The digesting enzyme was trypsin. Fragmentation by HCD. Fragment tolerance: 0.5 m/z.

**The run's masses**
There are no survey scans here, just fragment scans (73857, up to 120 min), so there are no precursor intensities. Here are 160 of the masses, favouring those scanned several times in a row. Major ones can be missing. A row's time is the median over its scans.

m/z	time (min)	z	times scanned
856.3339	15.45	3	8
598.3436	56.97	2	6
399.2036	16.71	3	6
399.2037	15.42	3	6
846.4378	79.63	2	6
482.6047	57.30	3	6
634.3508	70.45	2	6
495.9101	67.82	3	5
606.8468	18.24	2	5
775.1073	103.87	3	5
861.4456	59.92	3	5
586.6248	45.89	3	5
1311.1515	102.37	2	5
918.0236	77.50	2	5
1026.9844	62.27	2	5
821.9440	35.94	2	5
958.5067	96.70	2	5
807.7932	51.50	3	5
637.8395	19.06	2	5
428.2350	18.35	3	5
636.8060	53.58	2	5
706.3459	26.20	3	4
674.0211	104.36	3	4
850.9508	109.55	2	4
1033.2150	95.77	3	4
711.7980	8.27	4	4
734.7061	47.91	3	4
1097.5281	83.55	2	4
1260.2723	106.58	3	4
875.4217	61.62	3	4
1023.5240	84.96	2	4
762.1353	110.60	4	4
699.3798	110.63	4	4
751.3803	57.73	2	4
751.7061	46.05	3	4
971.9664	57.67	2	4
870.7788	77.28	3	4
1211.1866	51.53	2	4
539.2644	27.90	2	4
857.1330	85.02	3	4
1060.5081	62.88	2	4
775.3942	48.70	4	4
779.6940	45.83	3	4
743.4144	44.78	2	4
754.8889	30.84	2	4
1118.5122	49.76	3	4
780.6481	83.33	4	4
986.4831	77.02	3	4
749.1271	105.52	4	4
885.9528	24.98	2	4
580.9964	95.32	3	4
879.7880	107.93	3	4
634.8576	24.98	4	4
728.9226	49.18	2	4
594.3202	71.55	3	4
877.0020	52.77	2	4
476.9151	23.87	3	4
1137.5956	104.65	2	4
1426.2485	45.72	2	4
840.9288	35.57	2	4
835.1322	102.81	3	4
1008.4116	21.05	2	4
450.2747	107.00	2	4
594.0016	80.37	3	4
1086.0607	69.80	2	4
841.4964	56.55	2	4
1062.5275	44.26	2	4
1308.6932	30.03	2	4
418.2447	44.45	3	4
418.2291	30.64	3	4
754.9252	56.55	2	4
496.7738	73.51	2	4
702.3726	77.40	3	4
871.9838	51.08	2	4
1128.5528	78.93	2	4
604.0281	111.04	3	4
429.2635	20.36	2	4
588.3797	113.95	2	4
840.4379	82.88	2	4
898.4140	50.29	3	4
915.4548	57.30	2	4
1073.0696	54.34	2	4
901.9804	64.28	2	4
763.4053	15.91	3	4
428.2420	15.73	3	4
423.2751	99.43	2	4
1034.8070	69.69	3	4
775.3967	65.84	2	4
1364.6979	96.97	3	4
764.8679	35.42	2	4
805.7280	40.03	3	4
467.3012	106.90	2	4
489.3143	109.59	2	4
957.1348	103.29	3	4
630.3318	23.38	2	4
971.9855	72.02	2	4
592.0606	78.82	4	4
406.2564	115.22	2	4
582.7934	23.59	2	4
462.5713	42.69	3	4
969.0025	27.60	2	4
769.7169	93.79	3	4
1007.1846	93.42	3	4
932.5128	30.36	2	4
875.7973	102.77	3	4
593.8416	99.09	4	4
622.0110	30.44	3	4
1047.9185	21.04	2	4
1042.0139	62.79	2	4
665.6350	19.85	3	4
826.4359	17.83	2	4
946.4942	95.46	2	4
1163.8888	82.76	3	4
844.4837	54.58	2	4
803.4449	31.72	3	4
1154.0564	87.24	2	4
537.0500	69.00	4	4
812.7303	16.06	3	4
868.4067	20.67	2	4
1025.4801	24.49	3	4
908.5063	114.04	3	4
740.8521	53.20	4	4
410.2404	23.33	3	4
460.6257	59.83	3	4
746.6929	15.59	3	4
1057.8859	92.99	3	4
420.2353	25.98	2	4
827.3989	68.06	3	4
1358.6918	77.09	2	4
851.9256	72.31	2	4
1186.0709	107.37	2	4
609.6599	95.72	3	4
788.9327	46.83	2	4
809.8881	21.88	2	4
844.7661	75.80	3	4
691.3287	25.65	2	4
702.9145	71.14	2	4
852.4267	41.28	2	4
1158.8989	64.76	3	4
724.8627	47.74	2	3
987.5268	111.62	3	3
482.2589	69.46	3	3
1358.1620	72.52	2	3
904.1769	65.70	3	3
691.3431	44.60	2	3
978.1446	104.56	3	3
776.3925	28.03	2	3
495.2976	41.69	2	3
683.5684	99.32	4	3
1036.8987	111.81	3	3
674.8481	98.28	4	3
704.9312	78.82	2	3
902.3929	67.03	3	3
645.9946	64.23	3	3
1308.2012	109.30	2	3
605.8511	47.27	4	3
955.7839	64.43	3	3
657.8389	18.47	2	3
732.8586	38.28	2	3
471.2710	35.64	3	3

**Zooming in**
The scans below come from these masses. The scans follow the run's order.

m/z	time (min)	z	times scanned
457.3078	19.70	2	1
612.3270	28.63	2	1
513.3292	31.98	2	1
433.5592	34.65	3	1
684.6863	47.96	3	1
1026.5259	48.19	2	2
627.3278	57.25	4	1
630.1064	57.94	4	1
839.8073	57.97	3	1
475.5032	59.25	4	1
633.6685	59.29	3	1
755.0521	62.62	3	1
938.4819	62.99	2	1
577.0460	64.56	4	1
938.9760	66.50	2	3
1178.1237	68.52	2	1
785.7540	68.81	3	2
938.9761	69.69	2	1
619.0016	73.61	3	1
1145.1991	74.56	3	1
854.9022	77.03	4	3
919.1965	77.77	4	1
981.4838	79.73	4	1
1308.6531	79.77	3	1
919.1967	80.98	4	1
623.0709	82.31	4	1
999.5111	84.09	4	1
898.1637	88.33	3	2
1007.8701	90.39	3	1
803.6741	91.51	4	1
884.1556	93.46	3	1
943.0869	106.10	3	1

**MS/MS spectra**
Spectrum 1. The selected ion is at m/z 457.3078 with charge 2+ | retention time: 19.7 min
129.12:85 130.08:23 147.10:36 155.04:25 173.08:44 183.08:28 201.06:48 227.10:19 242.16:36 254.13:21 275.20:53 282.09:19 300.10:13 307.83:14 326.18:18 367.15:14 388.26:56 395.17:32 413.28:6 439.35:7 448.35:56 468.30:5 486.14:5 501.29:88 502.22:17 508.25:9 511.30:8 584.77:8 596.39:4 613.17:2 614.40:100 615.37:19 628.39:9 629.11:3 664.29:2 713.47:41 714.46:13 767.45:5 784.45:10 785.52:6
Rank 1: ISVLIGIAK [99%]
Assigned peaks: 614.40 [y6]; 501.29 [y5]; 129.12 [y1-H2O]; 388.26 [y4]; 448.35 [parent-H2O(2+)]; 201.06 [b2]; 173.08 [a2]; 713.47 [y7]; 147.10 [y1]; 183.08 [b2-H2O]; 615.37 [y6 iso1]; 282.09 [b3-H2O]; 502.22 [y5 iso1]; 307.83 [y6(2+)]; 300.10 [b3]; 714.46 [y7 iso1]; 508.25 [b5-H2O]; 413.28 [b4]; 767.45 [b8]; 596.39 [y6-H2O]

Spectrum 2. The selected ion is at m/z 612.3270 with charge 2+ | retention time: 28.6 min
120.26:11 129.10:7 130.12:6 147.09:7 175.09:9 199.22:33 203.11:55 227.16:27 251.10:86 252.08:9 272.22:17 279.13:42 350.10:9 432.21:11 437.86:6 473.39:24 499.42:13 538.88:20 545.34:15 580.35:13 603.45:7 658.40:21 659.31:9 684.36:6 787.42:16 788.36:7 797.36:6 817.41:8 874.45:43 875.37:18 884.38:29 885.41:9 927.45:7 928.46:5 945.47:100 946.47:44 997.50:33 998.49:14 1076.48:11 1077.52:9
Rank 1: FMASEIIREK [99%]
Assigned peaks: 945.47 [y8]; 251.10 [a2]; 946.47 [y8 iso1]; 874.45 [y7]; 279.13 [b2]; 473.39 [y8(2+)]; 658.40 [y5]; 538.88 [y9(2+)]; 875.37 [y7 iso1]; 787.42 [y6]; 545.34 [y4]; 1076.48 [y9]; 432.21 [y3]; 1077.52 [b9]; 350.10 [b3]; 659.31 [y5 iso1]; 927.45 [y8-H2O]; 147.09 [y1]; 129.10 [y1-H2O]; 603.45 [parent-H2O(2+)]; 788.36 [y6 iso1]; 437.86 [y7(2+)]

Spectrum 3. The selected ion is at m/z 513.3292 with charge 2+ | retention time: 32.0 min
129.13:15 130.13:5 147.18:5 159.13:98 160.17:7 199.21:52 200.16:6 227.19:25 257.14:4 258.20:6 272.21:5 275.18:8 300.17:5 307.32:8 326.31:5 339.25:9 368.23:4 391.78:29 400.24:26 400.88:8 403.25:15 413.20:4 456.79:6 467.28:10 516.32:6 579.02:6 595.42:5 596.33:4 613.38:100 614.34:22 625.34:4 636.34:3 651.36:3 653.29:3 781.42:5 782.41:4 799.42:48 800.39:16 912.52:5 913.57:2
Rank 1: LLWPIKQK [99%]
Assigned peaks: 613.38 [y5]; 159.13 [Imm-W]; 199.21 [a2]; 799.42 [y6]; 400.24 [y6(2+)]; 227.19 [b2]; 614.34 [y5 iso1]; 800.39 [y6 iso1]; 403.25 [y3]; 129.13 [y1-H2O]; 307.32 [y5(2+)]; 275.18 [y2]; 516.32 [y4]; 258.20 [y2-NH3]; 456.79 [y7(2+)]; 147.18 [y1]; 912.52 [y7]; 781.42 [y6-H2O]; 257.14 [y2-H2O]; 413.20 [b3]; 913.57 [y7 iso1]

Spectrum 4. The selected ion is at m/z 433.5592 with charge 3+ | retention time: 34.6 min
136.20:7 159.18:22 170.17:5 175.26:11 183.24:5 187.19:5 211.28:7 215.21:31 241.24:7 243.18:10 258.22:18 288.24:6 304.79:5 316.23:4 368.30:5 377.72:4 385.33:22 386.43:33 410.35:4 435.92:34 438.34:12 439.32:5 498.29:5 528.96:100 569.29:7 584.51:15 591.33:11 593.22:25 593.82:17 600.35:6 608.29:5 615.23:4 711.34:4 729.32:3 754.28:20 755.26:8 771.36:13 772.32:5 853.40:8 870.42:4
Rank 1: LEWVYGYRGR [99%]
Assigned peaks: 528.96 [y8(2+)]; 435.92 [y7(2+)]; 386.43 [y6(2+)]; 215.21 [a2]; 593.22 [y9(2+)]; 159.18 [Imm-W]; 258.22 [y6(3+)]; 584.51 [y9-H2O(2+)]; 771.36 [y6]; 591.33 [y5-NH3]; 175.26 [y1]; 243.18 [b2]; 136.20 [Imm-Y]; 304.79 [y5(2+)]; 772.32 [y6 iso1]; 608.29 [y5]; 870.42 [y7]

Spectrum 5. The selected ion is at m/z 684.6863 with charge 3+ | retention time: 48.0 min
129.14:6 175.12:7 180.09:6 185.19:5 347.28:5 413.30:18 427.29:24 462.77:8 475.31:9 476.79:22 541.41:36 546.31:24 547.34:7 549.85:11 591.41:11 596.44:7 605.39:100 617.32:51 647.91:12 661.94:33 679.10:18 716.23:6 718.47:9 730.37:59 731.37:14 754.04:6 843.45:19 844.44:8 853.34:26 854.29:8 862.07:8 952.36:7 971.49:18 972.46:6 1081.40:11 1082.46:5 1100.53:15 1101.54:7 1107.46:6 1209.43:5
Rank 1: DDVTREHVEQILAAQATR [99%]
Assigned peaks: 605.39 [b10(2+)]; 730.37 [y7]; 617.32 [y6]; 541.41 [b9(2+) or y14(3+)]; 661.94 [b11(2+)]; 853.34 [b7 or b15(2+)]; 546.31 [y5]; 427.29 [b7(2+)]; 476.79 [b8(2+)]; 843.45 [y8]; 971.49 [y9]; 1100.53 [y10]; 731.37 [y7 iso1]; 1081.40 [b9]; 591.41 [y11-H2O(2+)]; 718.47 [b12(2+)]; 475.31 [y4]; 862.07 [y15(2+)]; 952.36 [b8]; 547.34 [y5 iso1]; 175.12 [y1]; 596.44 [b10-H2O(2+)]; 1101.54 [y10 iso1]; 716.23 [b6]; 972.46 [y9 iso1]; 754.04 [b13(2+)]; 1082.46 [b9 iso1]; 1209.43 [b10]; 347.28 [y3]

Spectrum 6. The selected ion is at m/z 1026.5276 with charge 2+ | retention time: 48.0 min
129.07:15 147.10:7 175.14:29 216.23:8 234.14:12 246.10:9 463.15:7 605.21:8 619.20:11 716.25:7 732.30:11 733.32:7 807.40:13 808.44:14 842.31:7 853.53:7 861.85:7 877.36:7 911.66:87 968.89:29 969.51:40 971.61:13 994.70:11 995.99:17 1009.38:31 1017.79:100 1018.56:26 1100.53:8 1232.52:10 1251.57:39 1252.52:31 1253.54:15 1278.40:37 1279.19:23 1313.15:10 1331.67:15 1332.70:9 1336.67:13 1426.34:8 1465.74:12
The same neutral mass as scan 5, in a different charge state and at about the same time. Recurring here: scan 5's b6, b10(2+), y1, y9, y10 and y15(2+).
Rank 1: DDVTREHVEQILAAQATR [99%]
Assigned peaks: 1017.79 [parent-H2O(2+)]; 911.66 [y16(2+)]; 968.89 [y17(2+)]; 175.14 [y1]; 1336.67 [y12]; 971.61 [y9]; 1465.74 [y13]; 1100.53 [y10]; 605.21 [b10(2+)]; 716.25 [b6]; 861.85 [y15(2+)]

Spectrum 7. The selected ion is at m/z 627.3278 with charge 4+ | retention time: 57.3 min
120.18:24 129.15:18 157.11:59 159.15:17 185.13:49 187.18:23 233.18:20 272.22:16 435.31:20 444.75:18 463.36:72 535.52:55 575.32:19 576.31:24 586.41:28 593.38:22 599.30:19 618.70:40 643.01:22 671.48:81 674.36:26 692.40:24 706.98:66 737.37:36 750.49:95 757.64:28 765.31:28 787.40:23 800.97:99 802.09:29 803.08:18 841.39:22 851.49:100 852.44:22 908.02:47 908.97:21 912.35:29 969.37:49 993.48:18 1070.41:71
Rank 1: QFGFIVLTTSAGIMDHEEARRK [99%]
Assigned peaks: 851.49 [y15(2+)]; 800.97 [y14(2+)]; 750.49 [y13(2+)]; 671.48 [y11(2+)]; 463.36 [y7(2+)]; 706.98 [y12(2+)]; 908.02 [y16(2+)]; 586.41 [y9(2+)]; 674.36 [b6-H2O]; 120.18 [Imm-F]; 692.40 [b6]; 576.31 [b5-NH3]; 787.40 [b7-H2O or b21(3+)]; 643.01 [y10(2+)]; 593.38 [b5]; 575.32 [b5-H2O]; 129.15 [y1-H2O]

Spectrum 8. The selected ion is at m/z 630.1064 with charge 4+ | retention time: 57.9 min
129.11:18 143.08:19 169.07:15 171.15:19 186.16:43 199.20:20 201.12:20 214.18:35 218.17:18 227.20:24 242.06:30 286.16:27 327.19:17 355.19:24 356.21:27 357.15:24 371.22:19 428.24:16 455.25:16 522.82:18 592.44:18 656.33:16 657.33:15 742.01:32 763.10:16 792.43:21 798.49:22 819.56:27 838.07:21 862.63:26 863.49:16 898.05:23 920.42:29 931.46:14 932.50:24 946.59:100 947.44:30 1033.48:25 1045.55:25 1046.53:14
Rank 1: VADIAGVPAQINIAEVRKPELDAK [90%]
Assigned peaks: 946.59 [y17(2+)]; 742.01 [y13(2+)]; 286.16 [b3]; 862.63 [y15(2+)]; 898.05 [y16(2+)]; 798.49 [y14(2+)]; 201.12 [y2-NH3]; 143.08 [a2]; 171.15 [b2]; 371.22 [a4]; 218.17 [y2]; 129.11 [y1-H2O]; 428.24 [y4-H2O]

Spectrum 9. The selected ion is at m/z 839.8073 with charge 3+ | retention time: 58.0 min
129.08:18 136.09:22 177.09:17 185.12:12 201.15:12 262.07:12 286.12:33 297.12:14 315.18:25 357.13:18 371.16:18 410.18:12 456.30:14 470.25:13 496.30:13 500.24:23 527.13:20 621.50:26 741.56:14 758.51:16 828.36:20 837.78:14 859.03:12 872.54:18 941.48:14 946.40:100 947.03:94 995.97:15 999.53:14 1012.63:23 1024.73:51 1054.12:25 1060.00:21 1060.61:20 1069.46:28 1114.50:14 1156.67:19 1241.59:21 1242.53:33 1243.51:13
Rank 1: VADIAGVPAQINIAEVRKPELDAK [90%]
Assigned peaks: 946.40 [y17(2+)]; 1024.73 [y19(2+)]; 286.12 [b3]; 315.18 [y3-H2O]; 1060.00 [y20(2+)]; 129.08 [y1-H2O]; 371.16 [a4]; 995.97 [y18(2+)]; 470.25 [b5]; 201.15 [y2-NH3]

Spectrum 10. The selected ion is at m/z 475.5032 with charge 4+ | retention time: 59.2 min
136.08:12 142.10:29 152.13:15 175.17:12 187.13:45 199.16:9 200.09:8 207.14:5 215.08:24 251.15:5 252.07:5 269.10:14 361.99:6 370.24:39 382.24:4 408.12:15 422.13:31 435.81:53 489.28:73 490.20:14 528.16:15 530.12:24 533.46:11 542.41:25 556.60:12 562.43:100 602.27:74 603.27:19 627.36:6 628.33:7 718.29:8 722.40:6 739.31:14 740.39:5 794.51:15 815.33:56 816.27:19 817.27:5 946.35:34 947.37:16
Rank 1: LTPFDRAIDMHISNLR [90%]
Assigned peaks: 562.43 [y14(3+)]; 602.27 [y5]; 489.28 [y4]; 435.81 [y7(2+)]; 187.13 [a2]; 370.24 [y6(2+)]; 215.08 [b2]; 530.12 [y13(3+)]; 603.27 [y5 iso1]; 794.51 [y13(2+)]; 490.20 [y4 iso1]; 739.31 [y6]; 175.17 [y1]; 722.40 [y6-NH3]

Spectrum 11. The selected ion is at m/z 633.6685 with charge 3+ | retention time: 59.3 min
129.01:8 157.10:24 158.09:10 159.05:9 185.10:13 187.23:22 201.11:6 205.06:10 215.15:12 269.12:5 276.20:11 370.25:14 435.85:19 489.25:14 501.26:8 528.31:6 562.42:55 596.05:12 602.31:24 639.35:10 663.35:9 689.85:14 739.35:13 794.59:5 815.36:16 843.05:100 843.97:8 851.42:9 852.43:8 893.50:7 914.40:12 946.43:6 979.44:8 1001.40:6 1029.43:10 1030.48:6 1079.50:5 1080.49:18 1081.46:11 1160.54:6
The same neutral mass as scan 10, at another charge and at about the same time. Recurring here: scan 10's b2, y4, y5, y6, y6(2+), y7(2+), y13(2+) and y14(3+).
Rank 1: LTPFDRAIDMHISNLR [99%]
Assigned peaks: 843.05 [y14(2+)]; 562.42 [y14(3+)]; 157.10 [y1-H2O]; 602.31 [y5]; 435.85 [y7(2+)]; 1080.49 [y9-H2O]; 489.25 [y4]; 370.25 [y6(2+)]; 739.35 [y6]; 215.15 [b2]; 914.40 [b8]; 596.05 [y15(3+)]; 1081.46 [y9-H2O iso1]; 1029.43 [b9]; 663.35 [y11(2+)]; 893.50 [y15(2+)]; 1160.54 [b10]; 1030.48 [b9 iso1]; 794.59 [y13(2+)]

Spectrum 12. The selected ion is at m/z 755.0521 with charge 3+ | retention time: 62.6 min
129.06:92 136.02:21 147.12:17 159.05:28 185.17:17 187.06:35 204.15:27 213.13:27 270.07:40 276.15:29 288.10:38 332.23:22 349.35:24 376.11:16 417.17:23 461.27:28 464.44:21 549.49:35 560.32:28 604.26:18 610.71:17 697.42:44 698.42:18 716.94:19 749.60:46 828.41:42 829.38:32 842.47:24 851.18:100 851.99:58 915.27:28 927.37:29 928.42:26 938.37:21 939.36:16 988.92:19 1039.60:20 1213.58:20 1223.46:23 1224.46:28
Rank 1: DATFKPDYLDGLVMHVEKGK [99%]
Assigned peaks: 851.18 [y15(2+)]; 129.06 [y1-H2O]; 697.42 [y6]; 828.41 [y7]; 270.07 [b3-H2O]; 288.10 [b3]; 187.06 [b2]; 549.49 [y10(2+)]; 927.37 [y8]; 915.27 [y16(2+)]; 560.32 [y5]; 159.05 [a2]; 461.27 [y4]; 204.15 [y2]; 349.35 [y6(2+)]; 1223.46 [b11]; 417.17 [b4-H2O]; 332.23 [y3]; 464.44 [y8(2+)]; 136.02 [Imm-Y]; 938.37 [b8]; 716.94 [y19(3+)]; 988.92 [y17(2+)]; 698.42 [y6 iso1]; 610.71 [y16(3+)]; 147.12 [y1]; 939.36 [b8 iso1]

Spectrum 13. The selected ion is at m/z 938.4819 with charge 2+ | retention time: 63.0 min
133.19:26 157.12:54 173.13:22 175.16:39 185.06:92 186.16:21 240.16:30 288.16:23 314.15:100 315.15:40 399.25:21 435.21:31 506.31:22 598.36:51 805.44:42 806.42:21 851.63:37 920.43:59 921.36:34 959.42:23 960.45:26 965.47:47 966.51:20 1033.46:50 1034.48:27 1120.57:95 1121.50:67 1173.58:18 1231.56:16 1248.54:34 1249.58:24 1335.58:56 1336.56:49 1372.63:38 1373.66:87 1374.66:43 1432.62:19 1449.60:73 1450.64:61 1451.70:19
Rank 1: ALEINSQSLDNNAAFIR [99%]
Assigned peaks: 314.15 [b3]; 1120.57 [y10]; 185.06 [b2]; 1449.60 [y13]; 1121.50 [y10 iso1]; 1450.64 [y13 iso1]; 920.43 [y8]; 1335.58 [y12]; 157.12 [a2]; 1033.46 [y9]; 1336.56 [y12 iso1]; 805.44 [y7]; 175.16 [y1]; 921.36 [y8 iso1]; 1248.54 [y11]; 435.21 [y3]; 1034.48 [y9 iso1]; 1249.58 [y11 iso1]; 288.16 [y2]; 506.31 [y4]; 399.25 [a4]; 806.42 [y7 iso1]; 1432.62 [y13-NH3]; 1231.56 [y11-NH3]

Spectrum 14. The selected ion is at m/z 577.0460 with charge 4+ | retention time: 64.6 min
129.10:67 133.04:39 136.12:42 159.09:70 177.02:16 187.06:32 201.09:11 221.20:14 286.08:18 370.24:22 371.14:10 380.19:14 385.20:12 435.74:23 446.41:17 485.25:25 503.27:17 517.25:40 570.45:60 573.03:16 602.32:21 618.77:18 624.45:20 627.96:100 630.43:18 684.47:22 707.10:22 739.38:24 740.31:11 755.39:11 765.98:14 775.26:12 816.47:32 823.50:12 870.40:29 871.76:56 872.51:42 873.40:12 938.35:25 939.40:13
Against scan 12, this peptide measures about 42.02 Da heavier. Recurring here: scan 12's b2 and b8. Moved by the same mass, divided by the ion's charge: that scan's y4 to 503.27, y5 to 602.32, y6 to 739.38, y6(2+) to 370.24, y7 to 870.40.
Rank 1: DATFKPDYLDGLVMHVEK(ac)GK [85%]
Assigned peaks: 627.96 [y11(2+)]; 159.09 [a2]; 129.10 [y1-H2O]; 570.45 [y10(2+)]; 871.76 [y15(2+)]; 136.12 [Imm-Y]; 187.06 [b2]; 870.40 [y7]; 485.25 [y4-H2O or y8(2+)]; 938.35 [b8]; 739.38 [y6]; 435.74 [y7(2+)]; 707.10 [y18(3+)]; 370.24 [y6(2+)]; 684.47 [y12(2+)]; 602.32 [y5]; 624.45 [y16(3+)]; 503.27 [y4]; 765.98 [y13(2+)]; 939.40 [b8 iso1]; 823.50 [y14(2+)]; 775.26 [b7]; 740.31 [y6 iso1]

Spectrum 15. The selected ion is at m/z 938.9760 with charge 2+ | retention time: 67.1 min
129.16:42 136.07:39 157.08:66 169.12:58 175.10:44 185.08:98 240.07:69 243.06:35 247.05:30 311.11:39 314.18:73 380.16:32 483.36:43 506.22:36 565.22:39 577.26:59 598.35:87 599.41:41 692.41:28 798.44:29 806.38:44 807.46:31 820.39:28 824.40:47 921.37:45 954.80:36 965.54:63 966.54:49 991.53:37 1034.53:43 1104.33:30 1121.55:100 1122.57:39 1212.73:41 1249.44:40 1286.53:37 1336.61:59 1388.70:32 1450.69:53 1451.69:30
Relative to scan 13, the neutral mass is about 0.99 Da heavier. Shared peaks include that scan's b2, b3, y1 and y4.
Rank 1: ALEINSQSLDNN(deam)AAFIR [95%]
Assigned peaks: 1121.55 [y10]; 185.08 [b2]; 314.18 [b3]; 157.08 [a2 or y1-H2O]; 1336.61 [y12]; 577.26 [y5]; 1450.69 [y13]; 921.37 [y8]; 806.38 [y7]; 175.10 [y1]; 1034.53 [y9]; 1249.44 [y11]; 1122.57 [y10 iso1]; 506.22 [y4]; 1451.69 [y13 iso1]; 692.41 [y6]

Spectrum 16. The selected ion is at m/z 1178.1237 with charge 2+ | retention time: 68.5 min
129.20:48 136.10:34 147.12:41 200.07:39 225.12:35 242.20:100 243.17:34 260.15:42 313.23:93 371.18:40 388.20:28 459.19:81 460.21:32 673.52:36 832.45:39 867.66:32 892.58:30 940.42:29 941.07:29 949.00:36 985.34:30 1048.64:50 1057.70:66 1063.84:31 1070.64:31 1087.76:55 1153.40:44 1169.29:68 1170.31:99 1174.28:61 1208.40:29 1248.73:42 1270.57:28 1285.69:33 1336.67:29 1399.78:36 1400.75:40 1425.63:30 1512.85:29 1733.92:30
Rank 1: LQAYFGYLNQARQETIAQLK [99%]
Assigned peaks: 242.20 [b2]; 313.23 [b3]; 459.19 [b4-NH3 or y4]; 1169.29 [parent-H2O(2+)]; 1057.70 [y18(2+)]; 1048.64 [b18(2+) or y18-H2O(2+)]; 129.20 [y1-H2O]; 260.15 [y2]; 147.12 [y1]; 949.00 [b16(2+)]; 673.52 [y6]; 1399.78 [y12]; 225.12 [b2-NH3]; 136.10 [Imm-Y]; 1285.69 [y11]; 1070.64 [b9]; 892.58 [b15(2+)]; 1425.63 [b12]; 1512.85 [y13]; 940.42 [y16(2+)]; 388.20 [y3]

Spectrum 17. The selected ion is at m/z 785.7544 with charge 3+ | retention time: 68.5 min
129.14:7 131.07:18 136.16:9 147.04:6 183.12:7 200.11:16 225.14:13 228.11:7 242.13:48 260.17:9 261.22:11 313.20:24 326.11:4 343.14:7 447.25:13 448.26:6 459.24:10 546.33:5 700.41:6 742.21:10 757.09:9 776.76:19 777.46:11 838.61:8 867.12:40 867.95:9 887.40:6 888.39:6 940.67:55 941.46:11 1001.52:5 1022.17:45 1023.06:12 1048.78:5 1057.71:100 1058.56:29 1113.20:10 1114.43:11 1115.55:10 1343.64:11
The same neutral mass as scan 16, in a different charge state and at about the same time. Shared peaks include scan 16's b2, b3, y1, y2, y16(2+) and y18(2+).
Rank 1: LQAYFGYLNQARQETIAQLK [99%]
Assigned peaks: 1057.71 [y18(2+)]; 940.67 [y16(2+)]; 242.13 [b2]; 1022.17 [y17(2+)]; 867.12 [y15(2+)]; 313.20 [b3]; 131.07 [y2(2+)]; 225.14 [b2-NH3]; 777.46 [b13(2+)]; 742.21 [y19-H2O(3+)]; 459.24 [y4]; 757.09 [y13(2+)]; 260.17 [y2]; 136.16 [Imm-Y]; 838.61 [y14(2+)]; 129.14 [y1-H2O]; 147.04 [y1]; 700.41 [y12(2+)]

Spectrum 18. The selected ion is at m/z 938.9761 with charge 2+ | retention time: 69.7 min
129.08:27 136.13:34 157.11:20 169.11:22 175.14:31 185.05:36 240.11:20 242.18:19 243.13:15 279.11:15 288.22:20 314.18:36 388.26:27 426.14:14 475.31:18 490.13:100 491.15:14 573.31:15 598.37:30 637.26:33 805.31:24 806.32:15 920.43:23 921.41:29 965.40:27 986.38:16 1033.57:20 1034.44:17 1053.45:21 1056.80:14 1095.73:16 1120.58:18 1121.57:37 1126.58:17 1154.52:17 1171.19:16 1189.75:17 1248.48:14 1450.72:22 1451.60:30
The same precursor as scan 15, but 3 min later. A modification may sit on another residue here, which would move the fragments between the two sites. Recurring here: scan 15's b2, b3, y1 and y13.
Rank 1: ALEIN(deam)SQSLDNNAAFIR [70%]; else ALEINSQSLDNN(deam)AAFIR [10%]; else ALEINSQSLDN(deam)NAAFIR [10%]; else ALEINSQ(deam)SLDNNAAFIR [5%]
Assigned peaks, assuming the first: 185.05 [b2]; 314.18 [b3]; 175.14 [y1]; 805.31 [y7]; 920.43 [y8]; 1450.72 [y13]; 1033.57 [y9]; 157.11 [a2 or y1-H2O]; 288.22 [y2]; 1120.58 [y10]; 806.32 [y7 iso1]

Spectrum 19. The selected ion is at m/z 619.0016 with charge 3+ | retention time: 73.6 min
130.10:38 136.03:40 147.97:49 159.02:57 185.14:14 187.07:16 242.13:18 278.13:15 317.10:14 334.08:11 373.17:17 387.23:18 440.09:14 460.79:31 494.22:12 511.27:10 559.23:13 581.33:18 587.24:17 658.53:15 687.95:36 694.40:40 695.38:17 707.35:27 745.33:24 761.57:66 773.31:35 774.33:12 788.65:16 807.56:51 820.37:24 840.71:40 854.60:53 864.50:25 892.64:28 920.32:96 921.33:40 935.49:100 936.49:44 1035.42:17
Rank 1: AGIIRPVLDPARDFWE [99%]
Assigned peaks: 935.49 [b9]; 920.32 [y7]; 761.57 [b14(2+)]; 159.02 [Imm-W]; 854.60 [b15(2+)]; 807.56 [y13(2+)]; 147.97 [y1]; 936.49 [b9 iso1]; 921.33 [y7 iso1]; 687.95 [b13(2+)]; 460.79 [y7(2+)]; 892.64 [y15(2+)]; 707.35 [b7]; 820.37 [b8]; 242.13 [b3]; 1035.42 [y8]; 494.22 [b5-NH3]; 334.08 [y2]; 511.27 [b5]

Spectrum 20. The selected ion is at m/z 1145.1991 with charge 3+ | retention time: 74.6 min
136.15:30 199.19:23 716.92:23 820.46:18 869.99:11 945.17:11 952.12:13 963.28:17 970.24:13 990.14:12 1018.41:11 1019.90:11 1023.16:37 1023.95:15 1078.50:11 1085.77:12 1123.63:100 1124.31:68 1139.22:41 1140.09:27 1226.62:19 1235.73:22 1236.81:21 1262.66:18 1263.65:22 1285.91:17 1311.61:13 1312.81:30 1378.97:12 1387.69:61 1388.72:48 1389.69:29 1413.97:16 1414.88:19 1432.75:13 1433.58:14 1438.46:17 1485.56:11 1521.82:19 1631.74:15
Rank 1: RYPEVNASIDGDDVVYHNYFDVSM(ox)AVSTPR as its M+1 isotope [55%]
Assigned peaks: 1139.22 [parent-H2O(3+)]; 1023.16 [b18(2+)]; 136.15 [Imm-Y]; 716.92 [b13(2+)]; 1235.73 [b21(2+)]; 1521.82 [b27-H2O(2+)]; 1226.62 [b21-H2O(2+)]; 820.46 [y14(2+)]; 963.28 [y26(3+) or y9]; 1433.58 [b13 iso1]; 1432.75 [b13]; 1078.50 [y10]; 1485.56 [y13-NH3]

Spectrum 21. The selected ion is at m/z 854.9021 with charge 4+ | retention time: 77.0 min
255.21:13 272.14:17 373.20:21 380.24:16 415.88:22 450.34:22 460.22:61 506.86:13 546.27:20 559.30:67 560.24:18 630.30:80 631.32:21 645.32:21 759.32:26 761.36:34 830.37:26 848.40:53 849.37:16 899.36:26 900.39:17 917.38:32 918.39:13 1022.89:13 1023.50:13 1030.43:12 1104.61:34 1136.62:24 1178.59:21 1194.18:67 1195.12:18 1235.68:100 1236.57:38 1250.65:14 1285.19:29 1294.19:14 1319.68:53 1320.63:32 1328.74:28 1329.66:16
Rank 1: RYPEVNASIDGDDVVYHNYFDVSMAVSTPR [99%]
Assigned peaks: 1235.68 [b21(2+)]; 630.30 [y6]; 1194.18 [y21(2+)]; 559.30 [y5]; 460.22 [y4]; 848.40 [y8]; 1319.68 [b23-H2O(2+)]; 761.36 [y7]; 1104.61 [b19(2+)]; 917.38 [b8]; 1285.19 [b22(2+) or y23-H2O(2+)]; 1328.74 [b23(2+)]; 759.32 [b6]; 830.37 [b7]; 899.36 [b8-H2O]; 1136.62 [y20(2+)]; 415.88 [b7(2+)]; 645.32 [b5]; 631.32 [y6 iso1]; 373.20 [y3]; 546.27 [b4]; 560.24 [y5 iso1]; 272.14 [y2]; 380.24 [b6(2+)]; 849.37 [y8 iso1]; 1250.65 [y22(2+)]; 1294.19 [y23(2+)]; 1022.89 [b18(2+)]; 255.21 [y2-NH3]; 918.39 [b8 iso1]; 1030.43 [b9]

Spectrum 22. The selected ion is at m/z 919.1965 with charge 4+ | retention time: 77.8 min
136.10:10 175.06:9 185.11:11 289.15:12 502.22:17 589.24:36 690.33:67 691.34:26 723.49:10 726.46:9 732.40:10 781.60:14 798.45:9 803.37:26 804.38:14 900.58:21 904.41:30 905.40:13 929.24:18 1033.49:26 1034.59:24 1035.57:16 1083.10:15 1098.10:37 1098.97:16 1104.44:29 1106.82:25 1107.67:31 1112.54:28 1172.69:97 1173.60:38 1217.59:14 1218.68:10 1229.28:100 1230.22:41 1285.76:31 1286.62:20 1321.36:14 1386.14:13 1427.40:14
Rank 1: AKGGGDETFVQGRYEGFGPN(deam)GSMIIAETLTSNVNR [70%]
Assigned peaks: 1229.28 [b24(2+)]; 1172.69 [b23(2+)]; 690.33 [y6]; 1098.10 [b22-H2O(2+)]; 589.24 [y5]; 1285.76 [b25(2+)]; 904.41 [y8]; 1104.44 [y10 or y21(2+)]; 1033.49 [y9]; 803.37 [y7]; 691.34 [y6 iso1]; 1106.82 [b22(2+)]; 900.58 [b17(2+) or y17-H2O(2+)]; 502.22 [y4]; 804.38 [y7 iso1]; 1321.36 [b26(2+)]; 1217.59 [y11]; 1386.14 [b27(2+)]; 905.40 [y8 iso1]; 289.15 [y2]; 1218.68 [y11 iso1]; 136.10 [Imm-Y]; 175.06 [y1]; 798.45 [b15(2+)]

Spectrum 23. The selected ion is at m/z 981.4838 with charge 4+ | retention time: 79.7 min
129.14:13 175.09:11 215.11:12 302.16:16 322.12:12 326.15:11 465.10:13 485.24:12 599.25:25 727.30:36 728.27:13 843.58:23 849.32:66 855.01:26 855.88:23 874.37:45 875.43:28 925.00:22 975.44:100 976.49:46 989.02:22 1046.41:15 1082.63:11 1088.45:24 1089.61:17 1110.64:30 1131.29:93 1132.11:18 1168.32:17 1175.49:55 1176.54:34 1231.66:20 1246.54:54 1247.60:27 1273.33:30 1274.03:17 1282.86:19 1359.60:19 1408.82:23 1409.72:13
Rank 1: WSDGLHQAVEAKEGVQIQNENQTLASITFQNYFR as its M+1 isotope [45%]; else WSDGLHQAVEAKEGVEIQNENQTLASITFQNYFR [40%]
Assigned peaks, assuming the first: 975.44 [y7]; 1175.49 [y9]; 1246.54 [y10]; 976.49 [y7 iso1]; 874.37 [y6]; 727.30 [y5]; 1176.54 [y9 iso1]; 1273.33 [b23-H2O(2+)]; 1110.64 [b20(2+)]; 875.43 [y6 iso1]; 1247.60 [y10 iso1]; 855.01 [b23(3+)]; 599.25 [y4]; 1088.45 [y8]; 1408.82 [b26-H2O(2+)]; 989.02 [b18(2+)]; 925.00 [b17(2+)]; 1231.66 [b22(2+)]; 1359.60 [y11]; 1089.61 [y8 iso1]; 1046.41 [b19(2+)]; 728.27 [y5 iso1]; 485.24 [y3]; 322.12 [y2]; 175.09 [y1]

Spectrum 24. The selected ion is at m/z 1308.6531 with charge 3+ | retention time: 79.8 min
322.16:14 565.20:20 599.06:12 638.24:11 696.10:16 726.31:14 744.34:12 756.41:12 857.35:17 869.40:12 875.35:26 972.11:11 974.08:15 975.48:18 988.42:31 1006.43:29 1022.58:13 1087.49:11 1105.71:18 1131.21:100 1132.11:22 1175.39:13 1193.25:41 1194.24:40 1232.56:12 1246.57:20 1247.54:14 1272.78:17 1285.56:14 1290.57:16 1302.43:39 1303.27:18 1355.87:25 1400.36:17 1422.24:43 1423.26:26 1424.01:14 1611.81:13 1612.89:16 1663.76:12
Rank 1: WSDGLHQAVEAKEGVEIQNENQTLASITFQNYFR as its M+1 isotope [60%]; else WSDGLHQAVEAKEGVEIQN(deam)ENQTLASITFQNYFR [10%]; else WSDGLHQAVEAKEGVEIQNEN(deam)QTLASITFQNYFR [10%]
Assigned peaks, assuming the first: 1302.43 [parent-H2O(3+)]; 1246.57 [y10]; 975.48 [y7]; 1400.36 [y24(2+)]; 857.35 [y6-NH3]; 696.10 [b6]; 1247.54 [y10 iso1]; 726.31 [b13(2+)]; 322.16 [y2]; 1175.39 [y9]; 1232.56 [b22(2+)]; 869.40 [b16(2+)]; 599.06 [y4]

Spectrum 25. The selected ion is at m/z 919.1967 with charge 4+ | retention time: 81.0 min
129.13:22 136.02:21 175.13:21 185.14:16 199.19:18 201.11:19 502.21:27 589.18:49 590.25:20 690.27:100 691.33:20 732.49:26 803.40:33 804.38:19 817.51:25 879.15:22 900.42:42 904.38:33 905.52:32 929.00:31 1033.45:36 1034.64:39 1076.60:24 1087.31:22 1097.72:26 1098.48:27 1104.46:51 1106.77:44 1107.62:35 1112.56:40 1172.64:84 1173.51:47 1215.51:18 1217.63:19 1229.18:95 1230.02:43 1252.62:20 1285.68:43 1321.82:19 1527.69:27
Rank 1: AKGGGDETFVQGRYEGFGPN(deam)GSMIIAETLTSNVNR [85%]
Assigned peaks: 690.27 [y6]; 1229.18 [b24(2+)]; 1172.64 [b23(2+)]; 1104.46 [y10]; 589.18 [y5]; 1106.77 [b22(2+)]; 1285.68 [b25(2+)]; 900.42 [b17(2+)]; 1034.64 [b20(2+)]; 1033.45 [y9]; 904.38 [y8]; 803.40 [y7]; 929.00 [b18(2+)]; 1098.48 [b22-NH3(2+) or b22-H2O(2+)]; 502.21 [y4]; 129.13 [b3(2+)]; 136.02 [Imm-Y]; 175.13 [y1]; 590.25 [y5 iso1]; 691.33 [y6 iso1]; 804.38 [y7 iso1]; 1217.63 [y11]

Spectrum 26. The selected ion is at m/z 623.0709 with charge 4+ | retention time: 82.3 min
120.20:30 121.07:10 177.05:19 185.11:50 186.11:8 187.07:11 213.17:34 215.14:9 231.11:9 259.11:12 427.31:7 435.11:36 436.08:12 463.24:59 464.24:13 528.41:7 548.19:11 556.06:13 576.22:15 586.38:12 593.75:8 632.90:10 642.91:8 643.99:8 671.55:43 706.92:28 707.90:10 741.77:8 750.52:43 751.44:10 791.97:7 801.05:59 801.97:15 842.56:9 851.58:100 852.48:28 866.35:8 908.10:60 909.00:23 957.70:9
Against scan 7, the neutral mass is about 17.03 Da lighter. Shared peaks include scan 7's y9(2+), y10(2+), y11(2+), y12(2+), y13(2+), y14(2+) and y16(2+). Shifted by that mass: that scan's b5 to 576.22.
Rank 1: (pyro)-QFGFIVLTTSAGIMDHEEARRK [99%]
Assigned peaks: 851.58 [y15(2+) or b16(2+)]; 908.10 [y16(2+)]; 463.24 [b4]; 801.05 [y14(2+)]; 750.52 [y13(2+)]; 671.55 [y11(2+)]; 120.20 [Imm-F]; 706.92 [y12(2+)]; 576.22 [b5]; 464.24 [b4 iso1]; 586.38 [y9(2+)]; 259.11 [b2]; 548.19 [a5]; 842.56 [b16-H2O(2+) or y15-H2O(2+)]; 957.70 [y17(2+)]; 231.11 [a2]; 642.91 [y10(2+)]; 528.41 [y14-H2O(3+)]; 791.97 [y14-H2O(2+)]

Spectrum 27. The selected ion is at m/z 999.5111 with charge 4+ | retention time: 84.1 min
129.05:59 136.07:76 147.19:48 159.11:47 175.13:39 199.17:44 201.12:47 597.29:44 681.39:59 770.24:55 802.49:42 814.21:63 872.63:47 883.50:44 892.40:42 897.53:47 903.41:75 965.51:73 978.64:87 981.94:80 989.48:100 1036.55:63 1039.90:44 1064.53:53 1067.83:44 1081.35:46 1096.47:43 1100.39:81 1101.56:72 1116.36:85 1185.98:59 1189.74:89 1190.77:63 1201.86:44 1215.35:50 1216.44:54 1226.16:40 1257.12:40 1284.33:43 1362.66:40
Rank 1: none found

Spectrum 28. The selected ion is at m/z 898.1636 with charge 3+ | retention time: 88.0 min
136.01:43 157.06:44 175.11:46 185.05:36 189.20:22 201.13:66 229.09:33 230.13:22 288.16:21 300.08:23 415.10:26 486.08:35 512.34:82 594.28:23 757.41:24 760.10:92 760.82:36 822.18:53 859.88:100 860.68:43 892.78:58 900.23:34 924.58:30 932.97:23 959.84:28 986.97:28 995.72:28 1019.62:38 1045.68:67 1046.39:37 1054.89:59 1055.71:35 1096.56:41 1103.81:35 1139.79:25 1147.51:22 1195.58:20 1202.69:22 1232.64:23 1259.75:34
Rank 1: no peptide assigned

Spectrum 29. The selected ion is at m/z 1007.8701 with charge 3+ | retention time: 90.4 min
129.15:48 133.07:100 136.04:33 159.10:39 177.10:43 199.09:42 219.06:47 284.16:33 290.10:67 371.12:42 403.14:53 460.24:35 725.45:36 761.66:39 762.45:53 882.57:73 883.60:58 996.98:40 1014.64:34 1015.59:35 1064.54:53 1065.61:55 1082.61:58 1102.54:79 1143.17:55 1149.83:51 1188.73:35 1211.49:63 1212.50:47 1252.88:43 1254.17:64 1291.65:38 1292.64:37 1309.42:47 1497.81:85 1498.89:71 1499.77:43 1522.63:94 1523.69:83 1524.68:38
Rank 1: FAALLQEGAIKQDIPTLFTDSTEAEAIK as its M+1 isotope [90%]
Assigned peaks: 1522.63 [y14]; 1523.69 [y14 iso1]; 290.10 [b3]; 1211.49 [y11]; 1064.54 [y10]; 403.14 [b4]; 129.15 [y1-H2O]; 1309.42 [y24(2+)]; 219.06 [b2]; 1212.50 [y11 iso1]; 761.66 [y14(2+)]; 460.24 [y4]; 1014.64 [b10]

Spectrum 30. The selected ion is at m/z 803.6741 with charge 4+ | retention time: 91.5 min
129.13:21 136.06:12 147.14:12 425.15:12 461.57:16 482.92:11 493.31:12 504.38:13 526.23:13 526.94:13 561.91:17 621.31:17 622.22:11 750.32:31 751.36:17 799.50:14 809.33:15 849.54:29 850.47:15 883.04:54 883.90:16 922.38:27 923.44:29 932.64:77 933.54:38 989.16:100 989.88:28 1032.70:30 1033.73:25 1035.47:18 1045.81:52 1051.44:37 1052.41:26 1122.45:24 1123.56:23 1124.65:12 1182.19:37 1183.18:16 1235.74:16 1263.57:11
Rank 1: IFDRYLNLLDYSHNVLLASDVEQFAKK [99%]
Assigned peaks: 989.16 [b16(2+)]; 932.64 [b15(2+)]; 883.04 [b14(2+)]; 1045.81 [b17(2+)]; 1182.19 [b20(2+)]; 1051.44 [y9]; 750.32 [y6]; 1032.70 [y18(2+)]; 849.54 [y7]; 923.44 [b15-H2O(2+)]; 922.38 [b7]; 1052.41 [y9 iso1]; 1122.45 [y10]; 1035.47 [b8]; 621.31 [y5]; 751.36 [y6 iso1]; 561.91 [y10(2+)]; 461.57 [b7(2+)]; 850.47 [y7 iso1]; 526.23 [y9(2+)]; 425.15 [y7(2+)]; 493.31 [y4]; 147.14 [y1]; 136.06 [Imm-Y]; 1263.57 [b10]

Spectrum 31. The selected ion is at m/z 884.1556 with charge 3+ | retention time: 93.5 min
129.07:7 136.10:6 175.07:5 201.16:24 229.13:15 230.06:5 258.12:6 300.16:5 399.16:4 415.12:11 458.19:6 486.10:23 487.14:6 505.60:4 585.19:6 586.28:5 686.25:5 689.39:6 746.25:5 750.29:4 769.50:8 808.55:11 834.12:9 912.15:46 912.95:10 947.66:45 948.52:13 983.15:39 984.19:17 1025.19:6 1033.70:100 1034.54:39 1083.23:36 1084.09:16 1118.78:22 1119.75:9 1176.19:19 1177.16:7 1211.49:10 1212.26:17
Rank 1: DIADAVTAAGVEVAKSEVRLPNGVLR [99%]
Assigned peaks: 1033.70 [y20(2+)]; 912.15 [y17(2+)]; 947.66 [y18(2+)]; 983.15 [y19(2+)]; 1083.23 [y21(2+)]; 201.16 [a2]; 486.10 [b5]; 1118.78 [y22(2+)]; 1176.19 [y23(2+)]; 229.13 [b2]; 415.12 [b4]; 1211.49 [y24(2+)]; 834.12 [y15(2+)]; 769.50 [y14(2+)]; 458.19 [a5]; 689.39 [y20(3+)]; 487.14 [b5 iso1]; 585.19 [b6]; 300.16 [b3]; 175.07 [y1]; 746.25 [y22(3+)]; 686.25 [b7]

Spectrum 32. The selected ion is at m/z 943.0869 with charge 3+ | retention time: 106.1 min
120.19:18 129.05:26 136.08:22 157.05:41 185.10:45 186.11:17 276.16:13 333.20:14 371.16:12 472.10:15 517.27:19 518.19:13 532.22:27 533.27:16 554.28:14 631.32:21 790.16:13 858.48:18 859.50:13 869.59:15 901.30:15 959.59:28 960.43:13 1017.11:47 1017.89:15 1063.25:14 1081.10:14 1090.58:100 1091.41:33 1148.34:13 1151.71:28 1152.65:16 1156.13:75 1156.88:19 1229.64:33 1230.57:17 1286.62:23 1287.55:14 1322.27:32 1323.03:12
Rank 1: ALANFMFDSDEAMVRIDMSEFMEK [90%]
Assigned peaks: 1090.58 [y18(2+)]; 1156.13 [y19(2+)]; 1017.11 [y17(2+)]; 185.10 [b2]; 157.05 [a2]; 1229.64 [y20(2+)]; 1322.27 [y22(2+)]; 959.59 [y16(2+)]; 129.05 [y1-H2O]; 1286.62 [y21(2+)]; 631.32 [b6-NH3]; 517.27 [b5]; 120.19 [Imm-F]; 858.48 [y14(2+)]; 901.30 [y7]; 554.28 [y4]; 276.16 [y2]

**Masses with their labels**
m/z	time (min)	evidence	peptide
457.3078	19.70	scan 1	ISVLIGIAK
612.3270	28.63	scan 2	FMASEIIREK
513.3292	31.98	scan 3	LLWPIKQK
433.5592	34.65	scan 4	LEWVYGYRGR
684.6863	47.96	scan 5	DDVTREHVEQILAAQATR
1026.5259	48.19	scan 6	DDVTREHVEQILAAQATR
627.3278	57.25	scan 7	QFGFIVLTTSAGIMDHEEARRK
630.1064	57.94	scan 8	VADIAGVPAQINIAEVRKPELDAK
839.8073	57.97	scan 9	VADIAGVPAQINIAEVRKPELDAK
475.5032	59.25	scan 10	LTPFDRAIDMHISNLR
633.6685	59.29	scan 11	LTPFDRAIDMHISNLR
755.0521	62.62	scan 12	DATFKPDYLDGLVMHVEKGK
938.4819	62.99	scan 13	ALEINSQSLDNNAAFIR
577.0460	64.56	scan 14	DATFKPDYLDGLVMHVEK(ac)GK
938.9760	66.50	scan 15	ALEINSQSLDNN(deam)AAFIR
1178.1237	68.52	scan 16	LQAYFGYLNQARQETIAQLK
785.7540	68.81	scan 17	LQAYFGYLNQARQETIAQLK
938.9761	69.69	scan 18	ALEIN(deam)SQSLDNNAAFIR (site uncertain)
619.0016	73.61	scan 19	AGIIRPVLDPARDFWE
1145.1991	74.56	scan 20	RYPEVNASIDGDDVVYHNYFDVSM(ox)AVSTPR as its M+1 isotope (uncertain)
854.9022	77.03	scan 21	RYPEVNASIDGDDVVYHNYFDVSMAVSTPR
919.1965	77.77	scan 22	AKGGGDETFVQGRYEGFGPN(deam)GSMIIAETLTSNVNR (uncertain)
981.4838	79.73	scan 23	WSDGLHQAVEAKEGVQIQNENQTLASITFQNYFR as its M+1 isotope (only a guess)
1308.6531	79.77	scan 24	WSDGLHQAVEAKEGVEIQNENQTLASITFQNYFR as its M+1 isotope (uncertain)
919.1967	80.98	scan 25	AKGGGDETFVQGRYEGFGPN(deam)GSMIIAETLTSNVNR
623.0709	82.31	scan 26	(pyro)-QFGFIVLTTSAGIMDHEEARRK
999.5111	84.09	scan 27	unknown
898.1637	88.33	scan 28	unknown
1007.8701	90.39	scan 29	FAALLQEGAIKQDIPTLFTDSTEAEAIK as its M+1 isotope
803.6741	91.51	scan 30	IFDRYLNLLDYSHNVLLASDVEQFAKK
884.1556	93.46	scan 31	DIADAVTAAGVEVAKSEVRLPNGVLR
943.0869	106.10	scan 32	ALANFMFDSDEAMVRIDMSEFMEK